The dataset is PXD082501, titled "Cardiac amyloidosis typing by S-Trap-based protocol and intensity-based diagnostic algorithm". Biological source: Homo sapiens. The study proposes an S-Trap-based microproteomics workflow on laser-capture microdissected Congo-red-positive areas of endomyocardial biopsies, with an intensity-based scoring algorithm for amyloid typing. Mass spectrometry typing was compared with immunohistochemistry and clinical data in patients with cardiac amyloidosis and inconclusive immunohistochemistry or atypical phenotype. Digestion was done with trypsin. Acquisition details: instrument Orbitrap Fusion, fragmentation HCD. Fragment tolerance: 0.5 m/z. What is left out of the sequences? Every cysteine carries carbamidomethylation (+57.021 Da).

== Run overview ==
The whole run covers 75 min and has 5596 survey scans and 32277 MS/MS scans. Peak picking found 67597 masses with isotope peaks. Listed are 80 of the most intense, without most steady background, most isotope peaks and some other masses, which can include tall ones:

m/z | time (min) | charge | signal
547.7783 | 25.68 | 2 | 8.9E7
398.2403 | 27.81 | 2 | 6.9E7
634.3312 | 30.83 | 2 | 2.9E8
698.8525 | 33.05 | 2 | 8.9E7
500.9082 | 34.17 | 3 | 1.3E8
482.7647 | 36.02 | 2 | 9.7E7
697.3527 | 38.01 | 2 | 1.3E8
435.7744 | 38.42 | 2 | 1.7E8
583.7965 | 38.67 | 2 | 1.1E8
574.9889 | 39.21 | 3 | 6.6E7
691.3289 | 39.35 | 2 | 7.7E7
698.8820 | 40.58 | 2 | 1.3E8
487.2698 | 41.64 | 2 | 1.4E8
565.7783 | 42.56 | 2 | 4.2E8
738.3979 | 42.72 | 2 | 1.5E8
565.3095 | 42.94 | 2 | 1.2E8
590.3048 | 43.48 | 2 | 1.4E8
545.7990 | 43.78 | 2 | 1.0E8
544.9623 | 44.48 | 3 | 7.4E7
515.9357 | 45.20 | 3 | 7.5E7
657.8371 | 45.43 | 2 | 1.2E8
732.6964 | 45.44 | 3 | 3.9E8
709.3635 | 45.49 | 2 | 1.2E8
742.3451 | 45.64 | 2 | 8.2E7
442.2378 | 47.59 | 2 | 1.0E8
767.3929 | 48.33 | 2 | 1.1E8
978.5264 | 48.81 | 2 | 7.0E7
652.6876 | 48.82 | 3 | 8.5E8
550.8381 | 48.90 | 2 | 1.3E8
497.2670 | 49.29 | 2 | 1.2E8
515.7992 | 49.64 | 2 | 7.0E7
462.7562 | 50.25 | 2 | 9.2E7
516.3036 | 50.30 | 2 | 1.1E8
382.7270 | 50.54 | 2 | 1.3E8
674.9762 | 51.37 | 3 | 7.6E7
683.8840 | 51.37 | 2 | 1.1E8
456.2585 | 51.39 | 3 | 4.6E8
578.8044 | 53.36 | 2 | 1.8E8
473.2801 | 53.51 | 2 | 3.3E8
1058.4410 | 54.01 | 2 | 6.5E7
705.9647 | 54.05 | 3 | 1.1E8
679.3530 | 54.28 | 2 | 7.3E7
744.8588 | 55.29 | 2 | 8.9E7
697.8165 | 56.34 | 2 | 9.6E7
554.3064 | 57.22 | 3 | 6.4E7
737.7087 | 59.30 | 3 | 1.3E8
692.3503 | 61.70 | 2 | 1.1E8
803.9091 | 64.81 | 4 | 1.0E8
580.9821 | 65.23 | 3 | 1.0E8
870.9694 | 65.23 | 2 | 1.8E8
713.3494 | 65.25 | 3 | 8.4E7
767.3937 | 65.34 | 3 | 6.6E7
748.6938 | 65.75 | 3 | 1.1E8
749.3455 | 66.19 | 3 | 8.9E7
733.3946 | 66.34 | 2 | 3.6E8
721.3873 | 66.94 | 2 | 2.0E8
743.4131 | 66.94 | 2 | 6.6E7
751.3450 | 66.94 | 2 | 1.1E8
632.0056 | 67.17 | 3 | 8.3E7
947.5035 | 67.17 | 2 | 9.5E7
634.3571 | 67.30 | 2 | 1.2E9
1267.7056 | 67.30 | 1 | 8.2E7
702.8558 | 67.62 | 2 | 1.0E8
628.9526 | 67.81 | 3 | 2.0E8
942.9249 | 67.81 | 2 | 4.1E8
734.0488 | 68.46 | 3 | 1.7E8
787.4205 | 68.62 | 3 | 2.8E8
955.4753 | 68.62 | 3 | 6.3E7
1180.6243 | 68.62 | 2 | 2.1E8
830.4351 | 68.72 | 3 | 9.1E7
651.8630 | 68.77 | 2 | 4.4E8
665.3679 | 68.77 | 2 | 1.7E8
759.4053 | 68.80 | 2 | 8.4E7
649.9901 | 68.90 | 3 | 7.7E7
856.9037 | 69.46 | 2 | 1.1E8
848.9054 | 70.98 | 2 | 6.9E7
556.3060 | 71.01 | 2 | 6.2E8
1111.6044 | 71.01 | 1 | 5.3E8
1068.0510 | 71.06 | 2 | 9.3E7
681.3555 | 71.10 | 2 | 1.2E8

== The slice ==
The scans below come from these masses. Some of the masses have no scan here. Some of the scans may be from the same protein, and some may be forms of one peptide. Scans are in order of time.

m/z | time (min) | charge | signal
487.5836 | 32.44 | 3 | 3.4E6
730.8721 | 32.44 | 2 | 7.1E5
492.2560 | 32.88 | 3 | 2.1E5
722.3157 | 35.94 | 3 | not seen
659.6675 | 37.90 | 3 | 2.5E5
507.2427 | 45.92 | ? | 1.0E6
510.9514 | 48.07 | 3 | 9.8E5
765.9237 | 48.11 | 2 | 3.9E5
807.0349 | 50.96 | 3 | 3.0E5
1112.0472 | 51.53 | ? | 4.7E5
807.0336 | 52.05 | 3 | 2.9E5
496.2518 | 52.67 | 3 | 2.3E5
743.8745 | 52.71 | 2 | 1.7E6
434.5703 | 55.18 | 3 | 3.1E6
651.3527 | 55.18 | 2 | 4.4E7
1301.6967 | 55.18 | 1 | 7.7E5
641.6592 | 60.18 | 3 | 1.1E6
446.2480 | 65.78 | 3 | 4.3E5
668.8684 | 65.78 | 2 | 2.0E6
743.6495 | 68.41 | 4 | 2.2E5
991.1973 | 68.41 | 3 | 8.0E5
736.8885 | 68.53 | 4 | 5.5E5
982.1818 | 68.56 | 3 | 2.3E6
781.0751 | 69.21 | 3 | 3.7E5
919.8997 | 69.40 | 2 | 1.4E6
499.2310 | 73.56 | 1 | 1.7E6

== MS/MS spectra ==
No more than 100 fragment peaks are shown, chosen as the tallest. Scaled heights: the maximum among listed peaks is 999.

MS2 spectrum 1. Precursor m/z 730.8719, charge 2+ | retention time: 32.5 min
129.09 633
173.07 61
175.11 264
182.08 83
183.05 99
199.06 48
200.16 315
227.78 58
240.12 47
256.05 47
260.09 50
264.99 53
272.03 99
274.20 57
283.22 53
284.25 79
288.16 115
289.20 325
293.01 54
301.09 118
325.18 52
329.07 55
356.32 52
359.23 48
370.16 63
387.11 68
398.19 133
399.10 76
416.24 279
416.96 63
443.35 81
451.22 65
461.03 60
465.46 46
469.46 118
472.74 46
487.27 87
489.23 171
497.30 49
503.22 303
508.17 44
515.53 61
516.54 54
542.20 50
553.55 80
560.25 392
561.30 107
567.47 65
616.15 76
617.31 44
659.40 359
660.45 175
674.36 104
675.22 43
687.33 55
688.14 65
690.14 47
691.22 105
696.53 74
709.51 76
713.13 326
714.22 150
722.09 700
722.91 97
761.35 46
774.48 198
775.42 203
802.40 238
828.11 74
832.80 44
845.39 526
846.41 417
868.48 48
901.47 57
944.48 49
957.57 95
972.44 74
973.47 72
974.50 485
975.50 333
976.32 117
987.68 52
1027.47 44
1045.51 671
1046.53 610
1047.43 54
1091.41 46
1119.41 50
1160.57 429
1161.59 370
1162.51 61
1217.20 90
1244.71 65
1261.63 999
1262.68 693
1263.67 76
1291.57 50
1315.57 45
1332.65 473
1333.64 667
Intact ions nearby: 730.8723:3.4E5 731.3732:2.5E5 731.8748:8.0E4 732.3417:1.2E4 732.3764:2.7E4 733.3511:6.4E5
Suggested sequence: KATDAEADVASLNR
Confidence in the match: 99%
Interpreted peaks: y1 175.11, y2 289.20, y4 489.23, y5 560.25, y6 659.40, y7 774.48, y8 845.39, y9 974.50, y10 1045.51, y11 1160.57, y12 1261.63, y13 1332.65, b2 200.16, b3 301.09, b4 416.24, b5 487.27, b7 687.33, b8 802.40, b9 901.47, b10 972.44, y9-NH3 957.57, y10-H2O 1027.47, y13-NH3 1315.57, b2-H2O 182.08, b2-NH3 183.05, b3-H2O 283.22, b3-NH3 284.25, b4-H2O 398.19, a10 944.48, prec-H2O²⁺ 722.09, y5 isotope 561.30, y6 isotope 660.45, y9 isotope 975.50, y11 isotope 1161.59, y12 isotope 1262.68

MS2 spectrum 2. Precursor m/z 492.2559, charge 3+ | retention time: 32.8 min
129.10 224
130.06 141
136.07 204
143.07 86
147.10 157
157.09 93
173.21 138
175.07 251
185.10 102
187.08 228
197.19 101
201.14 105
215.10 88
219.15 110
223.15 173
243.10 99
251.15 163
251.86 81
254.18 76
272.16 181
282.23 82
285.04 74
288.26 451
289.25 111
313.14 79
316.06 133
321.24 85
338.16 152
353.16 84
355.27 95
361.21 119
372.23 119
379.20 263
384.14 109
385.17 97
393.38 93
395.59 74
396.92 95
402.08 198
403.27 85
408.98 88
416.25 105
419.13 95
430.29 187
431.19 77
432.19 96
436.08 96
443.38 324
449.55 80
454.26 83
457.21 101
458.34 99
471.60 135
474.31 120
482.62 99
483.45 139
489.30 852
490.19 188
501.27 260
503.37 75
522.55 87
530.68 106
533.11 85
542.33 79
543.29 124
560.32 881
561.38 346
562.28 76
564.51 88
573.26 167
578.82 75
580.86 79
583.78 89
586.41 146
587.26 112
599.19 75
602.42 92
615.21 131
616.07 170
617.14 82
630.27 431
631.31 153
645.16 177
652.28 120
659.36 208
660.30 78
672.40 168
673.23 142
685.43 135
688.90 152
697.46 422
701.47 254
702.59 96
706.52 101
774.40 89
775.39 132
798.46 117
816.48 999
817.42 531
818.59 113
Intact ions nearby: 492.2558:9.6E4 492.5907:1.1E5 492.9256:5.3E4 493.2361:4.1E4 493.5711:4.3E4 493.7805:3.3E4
Against scan 1, the neutral mass is about 14.02 Da heavier. Shared peaks include that scan's y1, y4, y5, y6 and y7. Shifted by that mass: scan 1's b4 to 430.29, b5 to 501.27, b8 to 816.48.
Suggested sequence: K(me)ATDAEADVASLNR
Confidence in the match: 80%
Could also be: anything else, 20%
Interpreted peaks: y1 175.07, y4 489.30, y5 560.32, y6 659.36, y7 774.40, y11²⁺ 580.86, b4 430.29, b5 501.27, b6 630.27, b8 816.48, y1-H2O 157.09, y5-H2O 542.33, y5-NH3 543.29, y4 isotope 490.19, y5 isotope 561.38, y6 isotope 660.30, b8 isotope 817.42

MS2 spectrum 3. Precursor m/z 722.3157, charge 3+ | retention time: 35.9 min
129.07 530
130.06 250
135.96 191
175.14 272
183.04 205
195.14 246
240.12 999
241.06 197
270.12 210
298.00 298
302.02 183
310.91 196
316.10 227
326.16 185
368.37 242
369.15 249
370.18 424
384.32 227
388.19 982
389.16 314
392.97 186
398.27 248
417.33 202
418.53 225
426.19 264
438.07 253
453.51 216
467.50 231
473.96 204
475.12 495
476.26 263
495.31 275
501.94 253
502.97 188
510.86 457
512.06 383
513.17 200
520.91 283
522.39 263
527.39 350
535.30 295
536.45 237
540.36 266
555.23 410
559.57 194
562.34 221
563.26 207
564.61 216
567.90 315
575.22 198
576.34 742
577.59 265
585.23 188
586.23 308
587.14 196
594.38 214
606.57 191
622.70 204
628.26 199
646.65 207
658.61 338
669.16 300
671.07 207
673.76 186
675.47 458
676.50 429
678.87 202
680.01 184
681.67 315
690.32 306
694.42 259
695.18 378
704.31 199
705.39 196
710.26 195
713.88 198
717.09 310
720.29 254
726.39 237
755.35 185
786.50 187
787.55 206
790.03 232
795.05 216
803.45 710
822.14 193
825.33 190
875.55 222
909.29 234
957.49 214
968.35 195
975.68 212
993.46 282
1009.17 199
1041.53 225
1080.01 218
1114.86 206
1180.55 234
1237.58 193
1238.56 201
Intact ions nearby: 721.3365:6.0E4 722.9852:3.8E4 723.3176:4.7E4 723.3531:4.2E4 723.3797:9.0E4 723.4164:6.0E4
Suggested sequence: (pyro)-QQEGEASSQDM(ox)TAQVTSPSGK
Confidence in the match: 99%
Interpreted peaks: y4 388.19, y5 475.12, y6 576.34, y7 675.47, y8 803.45, y12 1237.58, b2 240.12, b3 369.15, b4 426.19, b5 555.23, b10²⁺ 522.39, b13²⁺ 681.67, y1-H2O 129.07, b15-H2O²⁺ or y8-NH3 786.50, y4 isotope 389.16

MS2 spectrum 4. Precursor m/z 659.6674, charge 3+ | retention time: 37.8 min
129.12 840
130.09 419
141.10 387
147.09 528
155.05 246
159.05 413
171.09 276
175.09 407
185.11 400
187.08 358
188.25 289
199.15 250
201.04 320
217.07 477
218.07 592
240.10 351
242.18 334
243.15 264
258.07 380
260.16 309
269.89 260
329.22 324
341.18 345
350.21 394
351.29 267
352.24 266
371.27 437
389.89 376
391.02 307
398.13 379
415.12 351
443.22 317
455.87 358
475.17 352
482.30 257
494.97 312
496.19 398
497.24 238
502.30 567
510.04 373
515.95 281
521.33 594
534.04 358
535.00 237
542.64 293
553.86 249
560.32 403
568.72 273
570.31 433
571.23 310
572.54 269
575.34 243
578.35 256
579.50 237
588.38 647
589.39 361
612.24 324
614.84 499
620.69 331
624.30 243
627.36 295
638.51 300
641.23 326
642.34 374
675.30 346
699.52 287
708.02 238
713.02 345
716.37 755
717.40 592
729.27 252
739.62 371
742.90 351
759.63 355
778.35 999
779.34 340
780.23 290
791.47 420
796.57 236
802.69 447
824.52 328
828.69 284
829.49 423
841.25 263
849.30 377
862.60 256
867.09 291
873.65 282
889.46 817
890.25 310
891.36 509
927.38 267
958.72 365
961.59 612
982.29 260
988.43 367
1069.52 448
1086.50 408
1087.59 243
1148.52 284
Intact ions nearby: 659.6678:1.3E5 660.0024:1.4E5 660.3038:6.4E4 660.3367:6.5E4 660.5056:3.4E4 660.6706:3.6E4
Suggested sequence: DEEKM(ox)ELQEIQLKEAK
Confidence in the match: 50%
Could also be: DEEKM(ox)EIQEIQLKEAK, 50%
Interpreted peaks for the first candidate: y1 147.09, y2 218.07, y4 475.17, y5 588.38, y6 716.37, y7 829.49, y9 1086.50, y13²⁺ 802.69, y14²⁺ 867.09, y14³⁺ 578.35, b6 778.35, b7 891.36, b9 1148.52, y1-H2O 129.12, a2 217.07, b6 isotope 779.34, y9 isotope 1087.59

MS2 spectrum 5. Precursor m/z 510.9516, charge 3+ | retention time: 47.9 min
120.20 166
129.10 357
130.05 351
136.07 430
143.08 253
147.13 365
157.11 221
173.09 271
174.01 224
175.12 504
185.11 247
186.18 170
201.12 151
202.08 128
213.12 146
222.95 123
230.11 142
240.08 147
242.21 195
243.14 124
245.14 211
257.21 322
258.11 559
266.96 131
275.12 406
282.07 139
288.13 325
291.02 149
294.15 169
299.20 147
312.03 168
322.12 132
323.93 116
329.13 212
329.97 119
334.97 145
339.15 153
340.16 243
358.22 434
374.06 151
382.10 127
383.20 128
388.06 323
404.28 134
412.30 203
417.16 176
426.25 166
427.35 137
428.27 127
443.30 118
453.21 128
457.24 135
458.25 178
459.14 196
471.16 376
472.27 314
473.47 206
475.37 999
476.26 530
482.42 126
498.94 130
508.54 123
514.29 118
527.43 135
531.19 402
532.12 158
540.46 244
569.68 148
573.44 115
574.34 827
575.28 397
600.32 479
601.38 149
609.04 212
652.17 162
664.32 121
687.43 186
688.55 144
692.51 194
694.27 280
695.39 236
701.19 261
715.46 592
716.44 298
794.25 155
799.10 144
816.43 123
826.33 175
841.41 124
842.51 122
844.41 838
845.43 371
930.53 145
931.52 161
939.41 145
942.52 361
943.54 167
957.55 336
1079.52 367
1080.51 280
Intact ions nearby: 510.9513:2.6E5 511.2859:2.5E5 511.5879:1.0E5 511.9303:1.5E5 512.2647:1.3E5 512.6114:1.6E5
Suggested sequence: SK(me)QLEDELVSLQK
Confidence in the match: 90%
Interpreted peaks: y1 147.13, y2 275.12, y3 388.06, y4 475.37, y5 574.34, y6 687.43, y7 816.43, y8 931.52, y9²⁺ 531.19, b2 230.11, b4 471.16, b5 600.32, b6 715.46, b7 844.41, b8 957.55, y1-H2O 129.10, y2-H2O 257.21, b2-NH3 213.12, b3 or b6²⁺ 358.22, y4-H2O or y8-H2O²⁺ 457.24, y5 isotope 575.28, b5 isotope 601.38, b6 isotope 716.44, b7 isotope 845.43

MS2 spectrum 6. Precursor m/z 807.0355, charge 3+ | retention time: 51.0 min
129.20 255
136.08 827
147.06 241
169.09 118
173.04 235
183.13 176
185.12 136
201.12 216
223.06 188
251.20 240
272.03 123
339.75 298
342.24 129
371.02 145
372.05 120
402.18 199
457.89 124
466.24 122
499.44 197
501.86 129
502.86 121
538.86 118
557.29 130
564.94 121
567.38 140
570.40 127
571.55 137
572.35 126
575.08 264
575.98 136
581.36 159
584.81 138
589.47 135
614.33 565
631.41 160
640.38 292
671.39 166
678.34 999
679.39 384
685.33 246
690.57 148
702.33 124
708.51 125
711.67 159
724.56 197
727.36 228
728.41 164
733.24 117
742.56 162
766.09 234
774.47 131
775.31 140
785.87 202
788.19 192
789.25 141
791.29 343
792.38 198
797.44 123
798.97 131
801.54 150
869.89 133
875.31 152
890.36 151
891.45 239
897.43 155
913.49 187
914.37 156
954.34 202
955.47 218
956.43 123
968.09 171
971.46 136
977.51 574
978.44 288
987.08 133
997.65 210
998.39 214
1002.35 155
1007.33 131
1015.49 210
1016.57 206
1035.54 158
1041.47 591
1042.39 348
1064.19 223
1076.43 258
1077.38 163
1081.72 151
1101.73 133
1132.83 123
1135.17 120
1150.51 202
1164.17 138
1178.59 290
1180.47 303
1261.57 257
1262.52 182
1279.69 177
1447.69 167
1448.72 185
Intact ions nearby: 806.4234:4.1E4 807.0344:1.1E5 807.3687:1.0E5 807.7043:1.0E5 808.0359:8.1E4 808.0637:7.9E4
Suggested sequence: ANIRDN(deam)GDGTYTVSYLPDM(ox)SGR
Confidence in the match: 85%
Could also be: anything else, 15%
Interpreted peaks: y4 466.24, y6 678.34, y6²⁺ 339.75, y7 791.29, y8 954.34, y9 1041.47, b5 570.40, b6 685.33, b9²⁺ 457.89, b10 1015.49, b11 1178.59, b12²⁺ 640.38, b14²⁺ 733.24, b18²⁺ 977.51, b2-NH3 169.09, b10-NH3 998.39, b12-H2O 1261.57, b12-H2O²⁺ 631.41, b14-H2O 1447.69, Imm-Y 136.08, y6 isotope 679.39, y7 isotope 792.38, y9 isotope 1042.39, b12-H2O isotope 1262.52

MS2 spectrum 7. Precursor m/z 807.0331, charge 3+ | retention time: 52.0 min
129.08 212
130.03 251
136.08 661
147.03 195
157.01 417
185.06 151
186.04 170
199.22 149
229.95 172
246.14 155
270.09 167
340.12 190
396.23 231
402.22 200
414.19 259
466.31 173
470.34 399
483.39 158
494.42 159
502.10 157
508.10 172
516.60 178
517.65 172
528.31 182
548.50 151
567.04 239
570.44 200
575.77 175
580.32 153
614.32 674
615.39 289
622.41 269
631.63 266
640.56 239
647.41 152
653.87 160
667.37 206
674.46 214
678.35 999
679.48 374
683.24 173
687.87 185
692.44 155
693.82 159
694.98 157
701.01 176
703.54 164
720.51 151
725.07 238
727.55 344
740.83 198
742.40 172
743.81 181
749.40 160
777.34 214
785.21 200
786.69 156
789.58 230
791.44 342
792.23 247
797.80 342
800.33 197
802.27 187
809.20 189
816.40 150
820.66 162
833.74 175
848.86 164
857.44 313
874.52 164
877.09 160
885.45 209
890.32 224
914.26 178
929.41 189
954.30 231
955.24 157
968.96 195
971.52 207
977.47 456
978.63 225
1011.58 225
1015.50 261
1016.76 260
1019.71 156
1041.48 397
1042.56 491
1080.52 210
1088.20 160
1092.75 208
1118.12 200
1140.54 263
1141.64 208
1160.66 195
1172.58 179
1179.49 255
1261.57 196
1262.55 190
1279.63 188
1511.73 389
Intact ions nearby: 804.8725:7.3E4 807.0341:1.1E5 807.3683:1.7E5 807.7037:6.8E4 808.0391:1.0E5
The same precursor as scan 6. Recurring here: that scan's b5, b10, b12²⁺, b18²⁺, y4, y6, y7 and y9.
Suggested sequence: ANIRDN(deam)GDGTYTVSYLPDM(ox)SGR
Confidence in the match: 90%
Interpreted peaks: y4 466.31, y6 678.35, y7 791.44, y7²⁺ 396.23, y9 1041.48, y10 1140.54, b2 186.04, b5 570.44, b7 742.40, b8 857.44, b10 1015.50, b12 1279.63, b12²⁺ 640.56, b18²⁺ 977.47, b6-H2O 667.37, b12-H2O 1261.57, Imm-Y 136.08, y6 isotope 679.48, y10 isotope 1141.64, b12-H2O isotope 1262.55

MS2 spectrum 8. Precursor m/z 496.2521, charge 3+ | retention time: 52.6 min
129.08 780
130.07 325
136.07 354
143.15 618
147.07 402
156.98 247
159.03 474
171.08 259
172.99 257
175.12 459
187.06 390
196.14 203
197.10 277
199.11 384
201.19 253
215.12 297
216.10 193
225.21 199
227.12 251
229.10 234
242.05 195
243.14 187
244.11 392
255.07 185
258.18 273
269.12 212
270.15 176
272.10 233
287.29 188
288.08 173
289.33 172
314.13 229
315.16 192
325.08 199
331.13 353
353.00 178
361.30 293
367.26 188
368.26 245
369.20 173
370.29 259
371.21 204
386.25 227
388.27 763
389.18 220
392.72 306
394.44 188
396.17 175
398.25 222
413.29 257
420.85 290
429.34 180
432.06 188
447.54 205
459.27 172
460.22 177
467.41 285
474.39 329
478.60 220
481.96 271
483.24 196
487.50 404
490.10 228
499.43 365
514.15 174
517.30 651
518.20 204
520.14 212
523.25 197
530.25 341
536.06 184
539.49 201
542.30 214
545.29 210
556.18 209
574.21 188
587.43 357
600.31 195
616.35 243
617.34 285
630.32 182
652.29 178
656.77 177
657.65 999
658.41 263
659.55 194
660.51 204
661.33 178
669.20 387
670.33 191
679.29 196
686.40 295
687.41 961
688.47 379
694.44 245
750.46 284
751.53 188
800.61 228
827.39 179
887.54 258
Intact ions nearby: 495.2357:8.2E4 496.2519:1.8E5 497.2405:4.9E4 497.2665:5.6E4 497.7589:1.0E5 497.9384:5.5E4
Suggested sequence: DAGEGGLSLAVEGPSK
Confidence in the match: 99%
Interpreted peaks: y1 147.07, y3 331.13, y4 388.27, y5 517.30, y6 616.35, y7 687.41, y9 887.54, y15²⁺ 686.40, b2 187.06, b3 244.11, b7 600.31, y1-H2O 129.08, y4-H2O 370.29, a2 159.03, y4 isotope 389.18, y5 isotope 518.20, y7 isotope 688.47

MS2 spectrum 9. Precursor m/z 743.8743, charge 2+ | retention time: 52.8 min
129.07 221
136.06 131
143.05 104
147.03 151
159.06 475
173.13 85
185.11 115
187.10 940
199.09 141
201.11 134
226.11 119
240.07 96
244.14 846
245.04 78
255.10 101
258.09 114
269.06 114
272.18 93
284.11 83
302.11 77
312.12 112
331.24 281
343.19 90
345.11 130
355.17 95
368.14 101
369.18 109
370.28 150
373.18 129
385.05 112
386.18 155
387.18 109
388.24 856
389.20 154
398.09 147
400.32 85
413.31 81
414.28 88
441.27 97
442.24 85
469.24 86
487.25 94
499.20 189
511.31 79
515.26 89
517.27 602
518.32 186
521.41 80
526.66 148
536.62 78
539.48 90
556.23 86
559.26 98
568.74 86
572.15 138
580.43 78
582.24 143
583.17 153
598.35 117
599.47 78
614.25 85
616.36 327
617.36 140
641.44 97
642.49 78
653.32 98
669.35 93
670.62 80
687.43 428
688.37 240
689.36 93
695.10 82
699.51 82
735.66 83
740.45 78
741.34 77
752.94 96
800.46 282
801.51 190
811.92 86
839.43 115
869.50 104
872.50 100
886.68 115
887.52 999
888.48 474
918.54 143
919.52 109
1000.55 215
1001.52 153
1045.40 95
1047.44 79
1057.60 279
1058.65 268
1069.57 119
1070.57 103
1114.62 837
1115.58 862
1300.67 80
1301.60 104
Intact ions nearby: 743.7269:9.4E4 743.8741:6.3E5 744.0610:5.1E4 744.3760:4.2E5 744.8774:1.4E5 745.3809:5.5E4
The same neutral mass as scan 8, at another charge and at about the same time. Shared peaks include that scan's b3, y1, y3, y4, y5, y6, y7 and y9.
Suggested sequence: DAGEGGLSLAVEGPSK
Confidence in the match: 99%
Interpreted peaks: y1 147.03, y3 331.24, y4 388.24, y5 517.27, y6 616.36, y7 687.43, y8 800.46, y9 887.52, y10 1000.55, y11 1057.60, y12 1114.62, y14 1300.67, b2 187.10, b3 244.14, b4 373.18, b6 487.25, y4-H2O 370.28, y6-H2O 598.35, y9-H2O 869.50, b3-H2O 226.11, b4-H2O 355.17, b6-H2O 469.24, b7-H2O 582.24, a2 159.06, a4 345.11, b8-H2O or y7-H2O 669.35, y4 isotope 389.20, y5 isotope 518.32, y6 isotope 617.36, y7 isotope 688.37, y8 isotope 801.51, y9 isotope 888.48, y10 isotope 1001.52

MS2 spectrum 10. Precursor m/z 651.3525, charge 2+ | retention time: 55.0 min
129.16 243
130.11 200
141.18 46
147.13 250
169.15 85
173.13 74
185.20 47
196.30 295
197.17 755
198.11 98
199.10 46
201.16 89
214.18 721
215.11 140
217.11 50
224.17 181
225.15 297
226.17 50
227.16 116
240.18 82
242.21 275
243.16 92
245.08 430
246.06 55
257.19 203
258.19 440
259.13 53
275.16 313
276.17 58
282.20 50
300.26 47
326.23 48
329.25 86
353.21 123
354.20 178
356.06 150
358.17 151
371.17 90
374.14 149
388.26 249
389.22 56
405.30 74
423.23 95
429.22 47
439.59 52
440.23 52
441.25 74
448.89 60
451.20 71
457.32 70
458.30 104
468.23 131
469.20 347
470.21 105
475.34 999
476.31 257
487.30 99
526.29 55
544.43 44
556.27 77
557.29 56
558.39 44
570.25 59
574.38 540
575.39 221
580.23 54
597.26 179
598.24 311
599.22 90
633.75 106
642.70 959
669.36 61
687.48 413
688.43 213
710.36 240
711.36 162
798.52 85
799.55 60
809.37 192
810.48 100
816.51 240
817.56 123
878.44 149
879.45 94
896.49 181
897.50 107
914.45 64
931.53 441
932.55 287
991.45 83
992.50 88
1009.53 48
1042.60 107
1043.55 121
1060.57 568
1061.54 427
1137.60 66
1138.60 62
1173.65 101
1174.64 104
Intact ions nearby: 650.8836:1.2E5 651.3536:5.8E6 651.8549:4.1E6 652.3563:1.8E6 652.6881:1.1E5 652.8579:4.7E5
Compared with scan 5, this peptide measures about 229.14 Da lighter. Shared peaks include that scan's y1, y2, y3, y4, y5, y6, y7 and y8. Moved by the same mass: that scan's b4 to 242.21 (b2 here), b5 to 371.17 (b3 here).
Suggested sequence: QLEDELVSLQK
Confidence in the match: 99%
Interpreted peaks: y1 147.13, y2 275.16, y3 388.26, y4 475.34, y5 574.38, y6 687.48, y7 816.51, y8 931.53, y9 1060.57, y10 1173.65, b2 242.21, b3 371.17, b8 914.45, y1-H2O 129.16, y2-H2O 257.19, y2-NH3 258.19, y6-H2O 669.36, y7-H2O 798.52, y9-H2O 1042.60, y9-NH3 1043.55, b2-H2O 224.17, b2-NH3 225.15, b3-H2O 353.21, b3-NH3 354.20, b4-H2O 468.23, b4-NH3 469.20, b5-H2O 597.26, b5-NH3 598.24, b6-H2O 710.36, b7-H2O 809.37, b8-H2O 896.49, b9-H2O 1009.53, b10-H2O 1137.60, a2 214.18, y4-NH3 or a4 458.30, prec-H2O²⁺ 642.70, y3 isotope 389.22, b4-NH3 isotope 470.21, y4 isotope 476.31, y5 isotope 575.39, b5-NH3 isotope 599.22, y6 isotope 688.43, b7-H2O isotope 810.48, y7 isotope 817.56, b8-H2O isotope 897.50, y8 isotope 932.55, y9 isotope 1061.54

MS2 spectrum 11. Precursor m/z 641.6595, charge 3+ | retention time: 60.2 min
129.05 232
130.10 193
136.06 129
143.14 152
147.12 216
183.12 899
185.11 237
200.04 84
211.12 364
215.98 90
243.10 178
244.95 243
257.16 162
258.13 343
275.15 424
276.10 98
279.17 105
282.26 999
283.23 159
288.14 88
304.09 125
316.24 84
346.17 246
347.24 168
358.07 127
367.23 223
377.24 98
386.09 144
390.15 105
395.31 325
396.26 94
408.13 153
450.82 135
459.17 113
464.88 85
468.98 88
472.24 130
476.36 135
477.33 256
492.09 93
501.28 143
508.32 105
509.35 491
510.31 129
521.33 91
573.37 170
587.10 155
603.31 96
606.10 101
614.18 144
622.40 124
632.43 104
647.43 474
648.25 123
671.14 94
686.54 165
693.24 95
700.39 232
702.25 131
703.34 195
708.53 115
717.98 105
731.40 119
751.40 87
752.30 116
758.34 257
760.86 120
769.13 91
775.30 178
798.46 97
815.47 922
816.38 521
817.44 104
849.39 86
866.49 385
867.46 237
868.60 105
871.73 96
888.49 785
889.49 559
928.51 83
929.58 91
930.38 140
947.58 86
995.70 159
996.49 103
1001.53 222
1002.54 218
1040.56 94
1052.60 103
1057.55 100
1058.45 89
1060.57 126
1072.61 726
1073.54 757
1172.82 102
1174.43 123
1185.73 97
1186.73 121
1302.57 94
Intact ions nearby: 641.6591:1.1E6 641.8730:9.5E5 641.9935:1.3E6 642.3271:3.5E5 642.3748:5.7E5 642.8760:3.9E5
Suggested sequence: LEK(me)SIDDLEDELYAQK
Confidence in the match: 30%
Could also be: anything else, 70%
Interpreted peaks: y1 147.12, y2 275.15, y3 346.17, y4 509.35, y5 622.40, y6 751.40, y7 866.49, b2 243.10, b4 472.24, b6 700.39, b7 815.47, b8 928.51, b8²⁺ 464.88, b9 1057.55, b10²⁺ 587.10, y2-H2O 257.16, y2-NH3 258.13, y7-NH3 849.39, b3-H2O 367.23, b7-NH3 798.46, Imm-Y 136.06, y4 isotope 510.31, b7 isotope 816.38, y7 isotope 867.46

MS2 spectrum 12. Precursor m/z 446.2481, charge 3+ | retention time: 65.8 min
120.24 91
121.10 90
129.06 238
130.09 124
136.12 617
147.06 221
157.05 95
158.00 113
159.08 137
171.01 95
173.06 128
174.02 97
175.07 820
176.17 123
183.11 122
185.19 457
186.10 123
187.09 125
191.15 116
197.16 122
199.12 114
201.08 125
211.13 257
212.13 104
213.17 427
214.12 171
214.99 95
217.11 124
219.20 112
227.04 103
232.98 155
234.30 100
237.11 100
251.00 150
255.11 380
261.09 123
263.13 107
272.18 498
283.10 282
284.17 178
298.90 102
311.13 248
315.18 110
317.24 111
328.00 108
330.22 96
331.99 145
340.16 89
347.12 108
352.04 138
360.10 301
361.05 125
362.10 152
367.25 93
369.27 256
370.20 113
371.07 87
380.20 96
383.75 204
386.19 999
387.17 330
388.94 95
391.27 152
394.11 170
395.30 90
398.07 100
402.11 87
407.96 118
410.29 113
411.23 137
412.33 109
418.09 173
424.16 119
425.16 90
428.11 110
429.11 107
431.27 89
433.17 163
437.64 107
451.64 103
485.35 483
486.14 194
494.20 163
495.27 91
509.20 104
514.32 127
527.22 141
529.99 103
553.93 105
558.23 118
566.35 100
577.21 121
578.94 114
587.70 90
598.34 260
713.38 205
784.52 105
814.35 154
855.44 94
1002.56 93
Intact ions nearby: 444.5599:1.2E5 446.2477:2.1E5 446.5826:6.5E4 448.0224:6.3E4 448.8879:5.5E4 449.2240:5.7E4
Suggested sequence: VLFYTDLVNPR
Confidence in the match: 99%
Interpreted peaks: y1 175.07, y2 272.18, y3 386.19, y4 485.35, y5 598.34, y6 713.38, y7 814.35, y7²⁺ 407.96, b2 213.17, b3 360.10, y1-H2O 157.05, y2-NH3 255.11, a2 185.19, Imm-Y 136.12, y3 isotope 387.17

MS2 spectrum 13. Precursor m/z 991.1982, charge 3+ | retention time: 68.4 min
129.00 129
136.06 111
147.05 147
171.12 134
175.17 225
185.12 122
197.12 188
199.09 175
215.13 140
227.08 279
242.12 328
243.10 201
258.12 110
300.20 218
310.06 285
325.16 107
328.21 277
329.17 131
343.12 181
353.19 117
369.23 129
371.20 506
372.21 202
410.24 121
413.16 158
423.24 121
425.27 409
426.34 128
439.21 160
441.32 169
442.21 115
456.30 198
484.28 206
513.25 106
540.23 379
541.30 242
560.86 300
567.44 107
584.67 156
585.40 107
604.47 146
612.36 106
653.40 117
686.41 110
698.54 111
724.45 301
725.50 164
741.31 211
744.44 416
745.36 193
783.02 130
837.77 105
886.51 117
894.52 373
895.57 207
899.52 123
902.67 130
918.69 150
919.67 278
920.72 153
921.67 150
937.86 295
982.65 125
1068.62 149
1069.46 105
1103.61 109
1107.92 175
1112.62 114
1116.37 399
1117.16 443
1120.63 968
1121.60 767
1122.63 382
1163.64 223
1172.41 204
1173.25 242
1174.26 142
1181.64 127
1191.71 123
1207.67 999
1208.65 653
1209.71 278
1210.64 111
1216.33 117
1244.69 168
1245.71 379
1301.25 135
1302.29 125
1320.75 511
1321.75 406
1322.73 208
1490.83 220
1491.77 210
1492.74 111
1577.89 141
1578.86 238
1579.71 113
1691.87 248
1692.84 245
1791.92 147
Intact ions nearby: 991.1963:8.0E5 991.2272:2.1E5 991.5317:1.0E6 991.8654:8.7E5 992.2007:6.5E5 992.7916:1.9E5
Suggested sequence: AGLELGAEPETIVNSGLISPEGLAIDHIR
Confidence in the match: 99%
Interpreted peaks: y1 175.17, y3 425.27, y4 540.23, y5 653.40, y6 724.45, y8 894.52, y10 1120.63, y10²⁺ 560.86, y11 1207.67, y11²⁺ 604.47, y12 1320.75, y14 1490.83, y15 1577.89, y16 1691.87, y21²⁺ 1116.37, y21³⁺ 744.44, y23²⁺ 1216.33, y24²⁺ 1244.69, y25²⁺ 1301.25, b2 129.00, b3 242.12, b4 371.20, b5 484.28, b7 612.36, b11 1068.62, b12 1181.64, y10-NH3 1103.61, b4-H2O 353.19, b12-H2O 1163.64, a5 456.30, b8 or b15²⁺ 741.31, y3 isotope 426.34, y6 isotope 725.50, y8 isotope 895.57, b11 isotope 1069.46, y10 isotope 1121.60, y11 isotope 1208.65, y12 isotope 1321.75, y14 isotope 1491.77, y16 isotope 1692.84

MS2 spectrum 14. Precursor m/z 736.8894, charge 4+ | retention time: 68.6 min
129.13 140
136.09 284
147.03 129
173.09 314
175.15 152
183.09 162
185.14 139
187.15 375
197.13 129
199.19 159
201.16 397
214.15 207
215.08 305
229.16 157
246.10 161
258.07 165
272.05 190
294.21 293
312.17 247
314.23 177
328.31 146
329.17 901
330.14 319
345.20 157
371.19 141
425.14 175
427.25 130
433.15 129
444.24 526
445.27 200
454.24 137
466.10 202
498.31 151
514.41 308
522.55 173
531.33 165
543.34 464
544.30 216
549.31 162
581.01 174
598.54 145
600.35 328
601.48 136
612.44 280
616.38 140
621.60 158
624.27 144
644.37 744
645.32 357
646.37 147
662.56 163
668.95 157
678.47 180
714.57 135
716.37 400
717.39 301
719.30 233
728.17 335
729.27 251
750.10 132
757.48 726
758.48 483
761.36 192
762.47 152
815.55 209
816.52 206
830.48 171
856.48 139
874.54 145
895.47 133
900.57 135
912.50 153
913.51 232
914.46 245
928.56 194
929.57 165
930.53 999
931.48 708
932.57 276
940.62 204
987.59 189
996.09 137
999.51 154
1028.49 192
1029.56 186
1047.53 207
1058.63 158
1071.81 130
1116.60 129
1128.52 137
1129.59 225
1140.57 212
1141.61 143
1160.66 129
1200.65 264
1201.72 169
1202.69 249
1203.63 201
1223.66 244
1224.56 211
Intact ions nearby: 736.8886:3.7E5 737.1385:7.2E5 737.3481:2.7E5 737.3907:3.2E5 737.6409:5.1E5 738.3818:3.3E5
Suggested sequence: YRIPADVDPLTITSSLSSDGVLTVN(deam)GPR
Confidence in the match: 98%
Interpreted peaks: y1 175.15, y3 329.17, y4 444.24, y5 543.34, y6 644.37, y7 757.48, y8 856.48, y9 913.51, y10 1028.49, y12 1202.69, b6 716.37, b8 930.53, b9²⁺ 514.41, b10 1140.57, b11²⁺ 621.60, y3-NH3 312.17, y4-NH3 427.25, b8-H2O 912.50, b11-H2O 1223.66, b7 or b15²⁺ 815.55, Imm-Y 136.09, y4 isotope 445.27, y5 isotope 544.30, y6 isotope 645.32, b8 isotope 931.48, b10 isotope 1141.61, y12 isotope 1203.63, b11-H2O isotope 1224.56

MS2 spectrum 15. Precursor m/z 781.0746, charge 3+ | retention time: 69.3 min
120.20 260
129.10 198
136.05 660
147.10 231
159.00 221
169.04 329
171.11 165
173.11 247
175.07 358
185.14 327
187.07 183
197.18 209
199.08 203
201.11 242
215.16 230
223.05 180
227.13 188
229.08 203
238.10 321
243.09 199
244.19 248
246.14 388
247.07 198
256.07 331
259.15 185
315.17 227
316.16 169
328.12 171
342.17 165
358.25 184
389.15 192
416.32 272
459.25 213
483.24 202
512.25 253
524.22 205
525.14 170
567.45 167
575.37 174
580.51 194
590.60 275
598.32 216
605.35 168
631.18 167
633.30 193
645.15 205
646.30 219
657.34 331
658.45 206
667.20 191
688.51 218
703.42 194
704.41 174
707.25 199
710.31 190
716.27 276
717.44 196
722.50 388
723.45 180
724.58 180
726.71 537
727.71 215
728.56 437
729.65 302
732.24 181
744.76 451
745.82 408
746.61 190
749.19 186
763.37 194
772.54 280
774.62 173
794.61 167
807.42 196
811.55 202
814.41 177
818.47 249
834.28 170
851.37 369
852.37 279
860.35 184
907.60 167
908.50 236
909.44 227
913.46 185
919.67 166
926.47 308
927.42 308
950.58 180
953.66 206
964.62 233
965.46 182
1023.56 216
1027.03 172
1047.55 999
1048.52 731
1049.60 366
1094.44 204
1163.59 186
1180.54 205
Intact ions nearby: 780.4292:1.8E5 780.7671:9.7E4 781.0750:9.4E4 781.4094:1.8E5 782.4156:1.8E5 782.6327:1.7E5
Suggested sequence: ASGPGLN(deam)ASGIPASLPVEFTIDAR
Confidence in the match: 95%
Interpreted peaks: y1 175.07, y2 246.14, y5 575.37, y6 722.50, y7 851.37, y8 950.58, y9 1047.55, b2 159.00, b6 483.24, b7 598.32, b11 926.47, b12 1023.56, b12²⁺ 512.25, y2-NH3 229.08, b14-H2O 1163.59, a5 342.17, Imm-F 120.20, y6 isotope 723.45

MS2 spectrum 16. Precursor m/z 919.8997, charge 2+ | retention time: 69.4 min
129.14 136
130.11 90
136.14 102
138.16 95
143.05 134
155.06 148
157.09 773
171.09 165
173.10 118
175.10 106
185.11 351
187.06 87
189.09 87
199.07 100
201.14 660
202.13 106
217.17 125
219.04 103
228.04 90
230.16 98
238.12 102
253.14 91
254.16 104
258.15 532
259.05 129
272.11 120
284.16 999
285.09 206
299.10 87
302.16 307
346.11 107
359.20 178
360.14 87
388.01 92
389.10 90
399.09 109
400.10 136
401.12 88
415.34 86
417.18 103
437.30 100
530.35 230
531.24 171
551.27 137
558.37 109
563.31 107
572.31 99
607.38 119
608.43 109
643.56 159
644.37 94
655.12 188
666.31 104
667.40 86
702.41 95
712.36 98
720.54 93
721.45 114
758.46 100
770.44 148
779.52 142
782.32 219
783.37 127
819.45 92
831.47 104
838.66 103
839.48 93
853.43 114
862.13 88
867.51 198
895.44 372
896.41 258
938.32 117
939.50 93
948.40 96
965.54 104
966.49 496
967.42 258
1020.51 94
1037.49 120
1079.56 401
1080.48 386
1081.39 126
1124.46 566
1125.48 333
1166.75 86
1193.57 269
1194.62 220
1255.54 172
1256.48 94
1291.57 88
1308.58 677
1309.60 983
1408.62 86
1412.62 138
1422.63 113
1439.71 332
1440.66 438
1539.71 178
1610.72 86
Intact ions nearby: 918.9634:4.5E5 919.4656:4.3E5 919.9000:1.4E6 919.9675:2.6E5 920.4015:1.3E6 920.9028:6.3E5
Suggested sequence: AISEELDHALNDMTS(ph)I
Confidence in the match: 65%
Could also be: AISEELDHALNDMT(ph)SI, 35%
Interpreted peaks for the first candidate: y2 299.10, y3 400.10, y4 531.24, y11 1309.60, b2 185.11, b3 272.11, b5 530.35, b7 758.46, b8 895.44, b9 966.49, b10 1079.56, b11 1193.57, b12 1308.58, b13 1439.71, y2-H3PO4 201.14, y3-H3PO4 302.16, b3-H2O 254.16, b9-H2O 948.40, b13-NH3 1422.63, a2 157.09, b12-NH3 or y11-H2O 1291.57, b8 isotope 896.41, b9 isotope 967.42, b11 isotope 1194.62

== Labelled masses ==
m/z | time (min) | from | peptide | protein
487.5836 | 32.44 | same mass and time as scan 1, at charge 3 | KATDAEADVASLNR | TPM1 (or a close relative)
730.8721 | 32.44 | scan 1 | KATDAEADVASLNR | TPM1 (or a close relative)
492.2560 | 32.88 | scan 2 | K(me)ATDAEADVASLNR (uncertain) | TPM1 (or a close relative), if the peptide is right
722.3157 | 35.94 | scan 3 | (pyro)-QQEGEASSQDM(ox)TAQVTSPSGK | FLNC
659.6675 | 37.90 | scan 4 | DEEKM(ox)ELQEIQLKEAK (I or L uncertain) | TPM1 (or a close relative)
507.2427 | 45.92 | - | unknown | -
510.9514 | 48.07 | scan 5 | SK(me)QLEDELVSLQK | TPM1
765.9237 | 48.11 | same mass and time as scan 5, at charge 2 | SK(me)QLEDELVSLQK | TPM1
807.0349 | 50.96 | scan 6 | ANIRDN(deam)GDGTYTVSYLPDM(ox)SGR | FLNC
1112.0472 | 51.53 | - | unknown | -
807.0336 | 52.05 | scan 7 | ANIRDN(deam)GDGTYTVSYLPDM(ox)SGR | FLNC
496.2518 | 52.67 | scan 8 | DAGEGGLSLAVEGPSK | FLNC
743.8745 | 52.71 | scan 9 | DAGEGGLSLAVEGPSK | FLNC
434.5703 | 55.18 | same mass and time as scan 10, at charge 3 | QLEDELVSLQK | TPM1
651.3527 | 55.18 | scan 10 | QLEDELVSLQK | TPM1
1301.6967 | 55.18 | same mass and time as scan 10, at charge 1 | QLEDELVSLQK | TPM1
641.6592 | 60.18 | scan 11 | LEK(me)SIDDLEDELYAQK (only a guess) | TPM1, if the peptide is right
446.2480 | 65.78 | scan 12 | VLFYTDLVNPR | NID2
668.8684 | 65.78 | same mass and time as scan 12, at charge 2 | VLFYTDLVNPR | NID2
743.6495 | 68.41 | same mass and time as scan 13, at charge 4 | AGLELGAEPETIVNSGLISPEGLAIDHIR | NID2
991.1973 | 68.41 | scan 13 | AGLELGAEPETIVNSGLISPEGLAIDHIR | NID2
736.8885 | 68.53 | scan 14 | YRIPADVDPLTITSSLSSDGVLTVN(deam)GPR | CRYAB
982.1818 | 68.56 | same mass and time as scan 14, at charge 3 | YRIPADVDPLTITSSLSSDGVLTVN(deam)GPR | CRYAB
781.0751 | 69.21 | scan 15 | ASGPGLN(deam)ASGIPASLPVEFTIDAR | FLNC
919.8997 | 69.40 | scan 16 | AISEELDHALNDMTS(ph)I (site uncertain) | TPM1 (or a close relative)
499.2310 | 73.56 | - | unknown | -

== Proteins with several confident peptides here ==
- Scans 1, 4, 5, 10 and 16: 5 peptides of Tropomyosin alpha-1 chain (TPM1, P09493). These scans cover residues 36-48, 77-90, 137-152 and 269-284 of its 284 residues. 3 of the peptides could also come from a close relative. Scans 2 and 11 may belong here too.
- Scans 3, 6, 7, 8, 9 and 15: 4 peptides of Filamin-C (FLNC, Q14315). These scans cover residues 1544-1567, 1588-1609, 1886-1901 and 2240-2260 of its 2725 residues.
- Scans 12 and 13: 2 peptides of Nidogen-2 (NID2, Q14112). These scans cover residues 1169-1197 and 1222-1232 of its 1375 residues.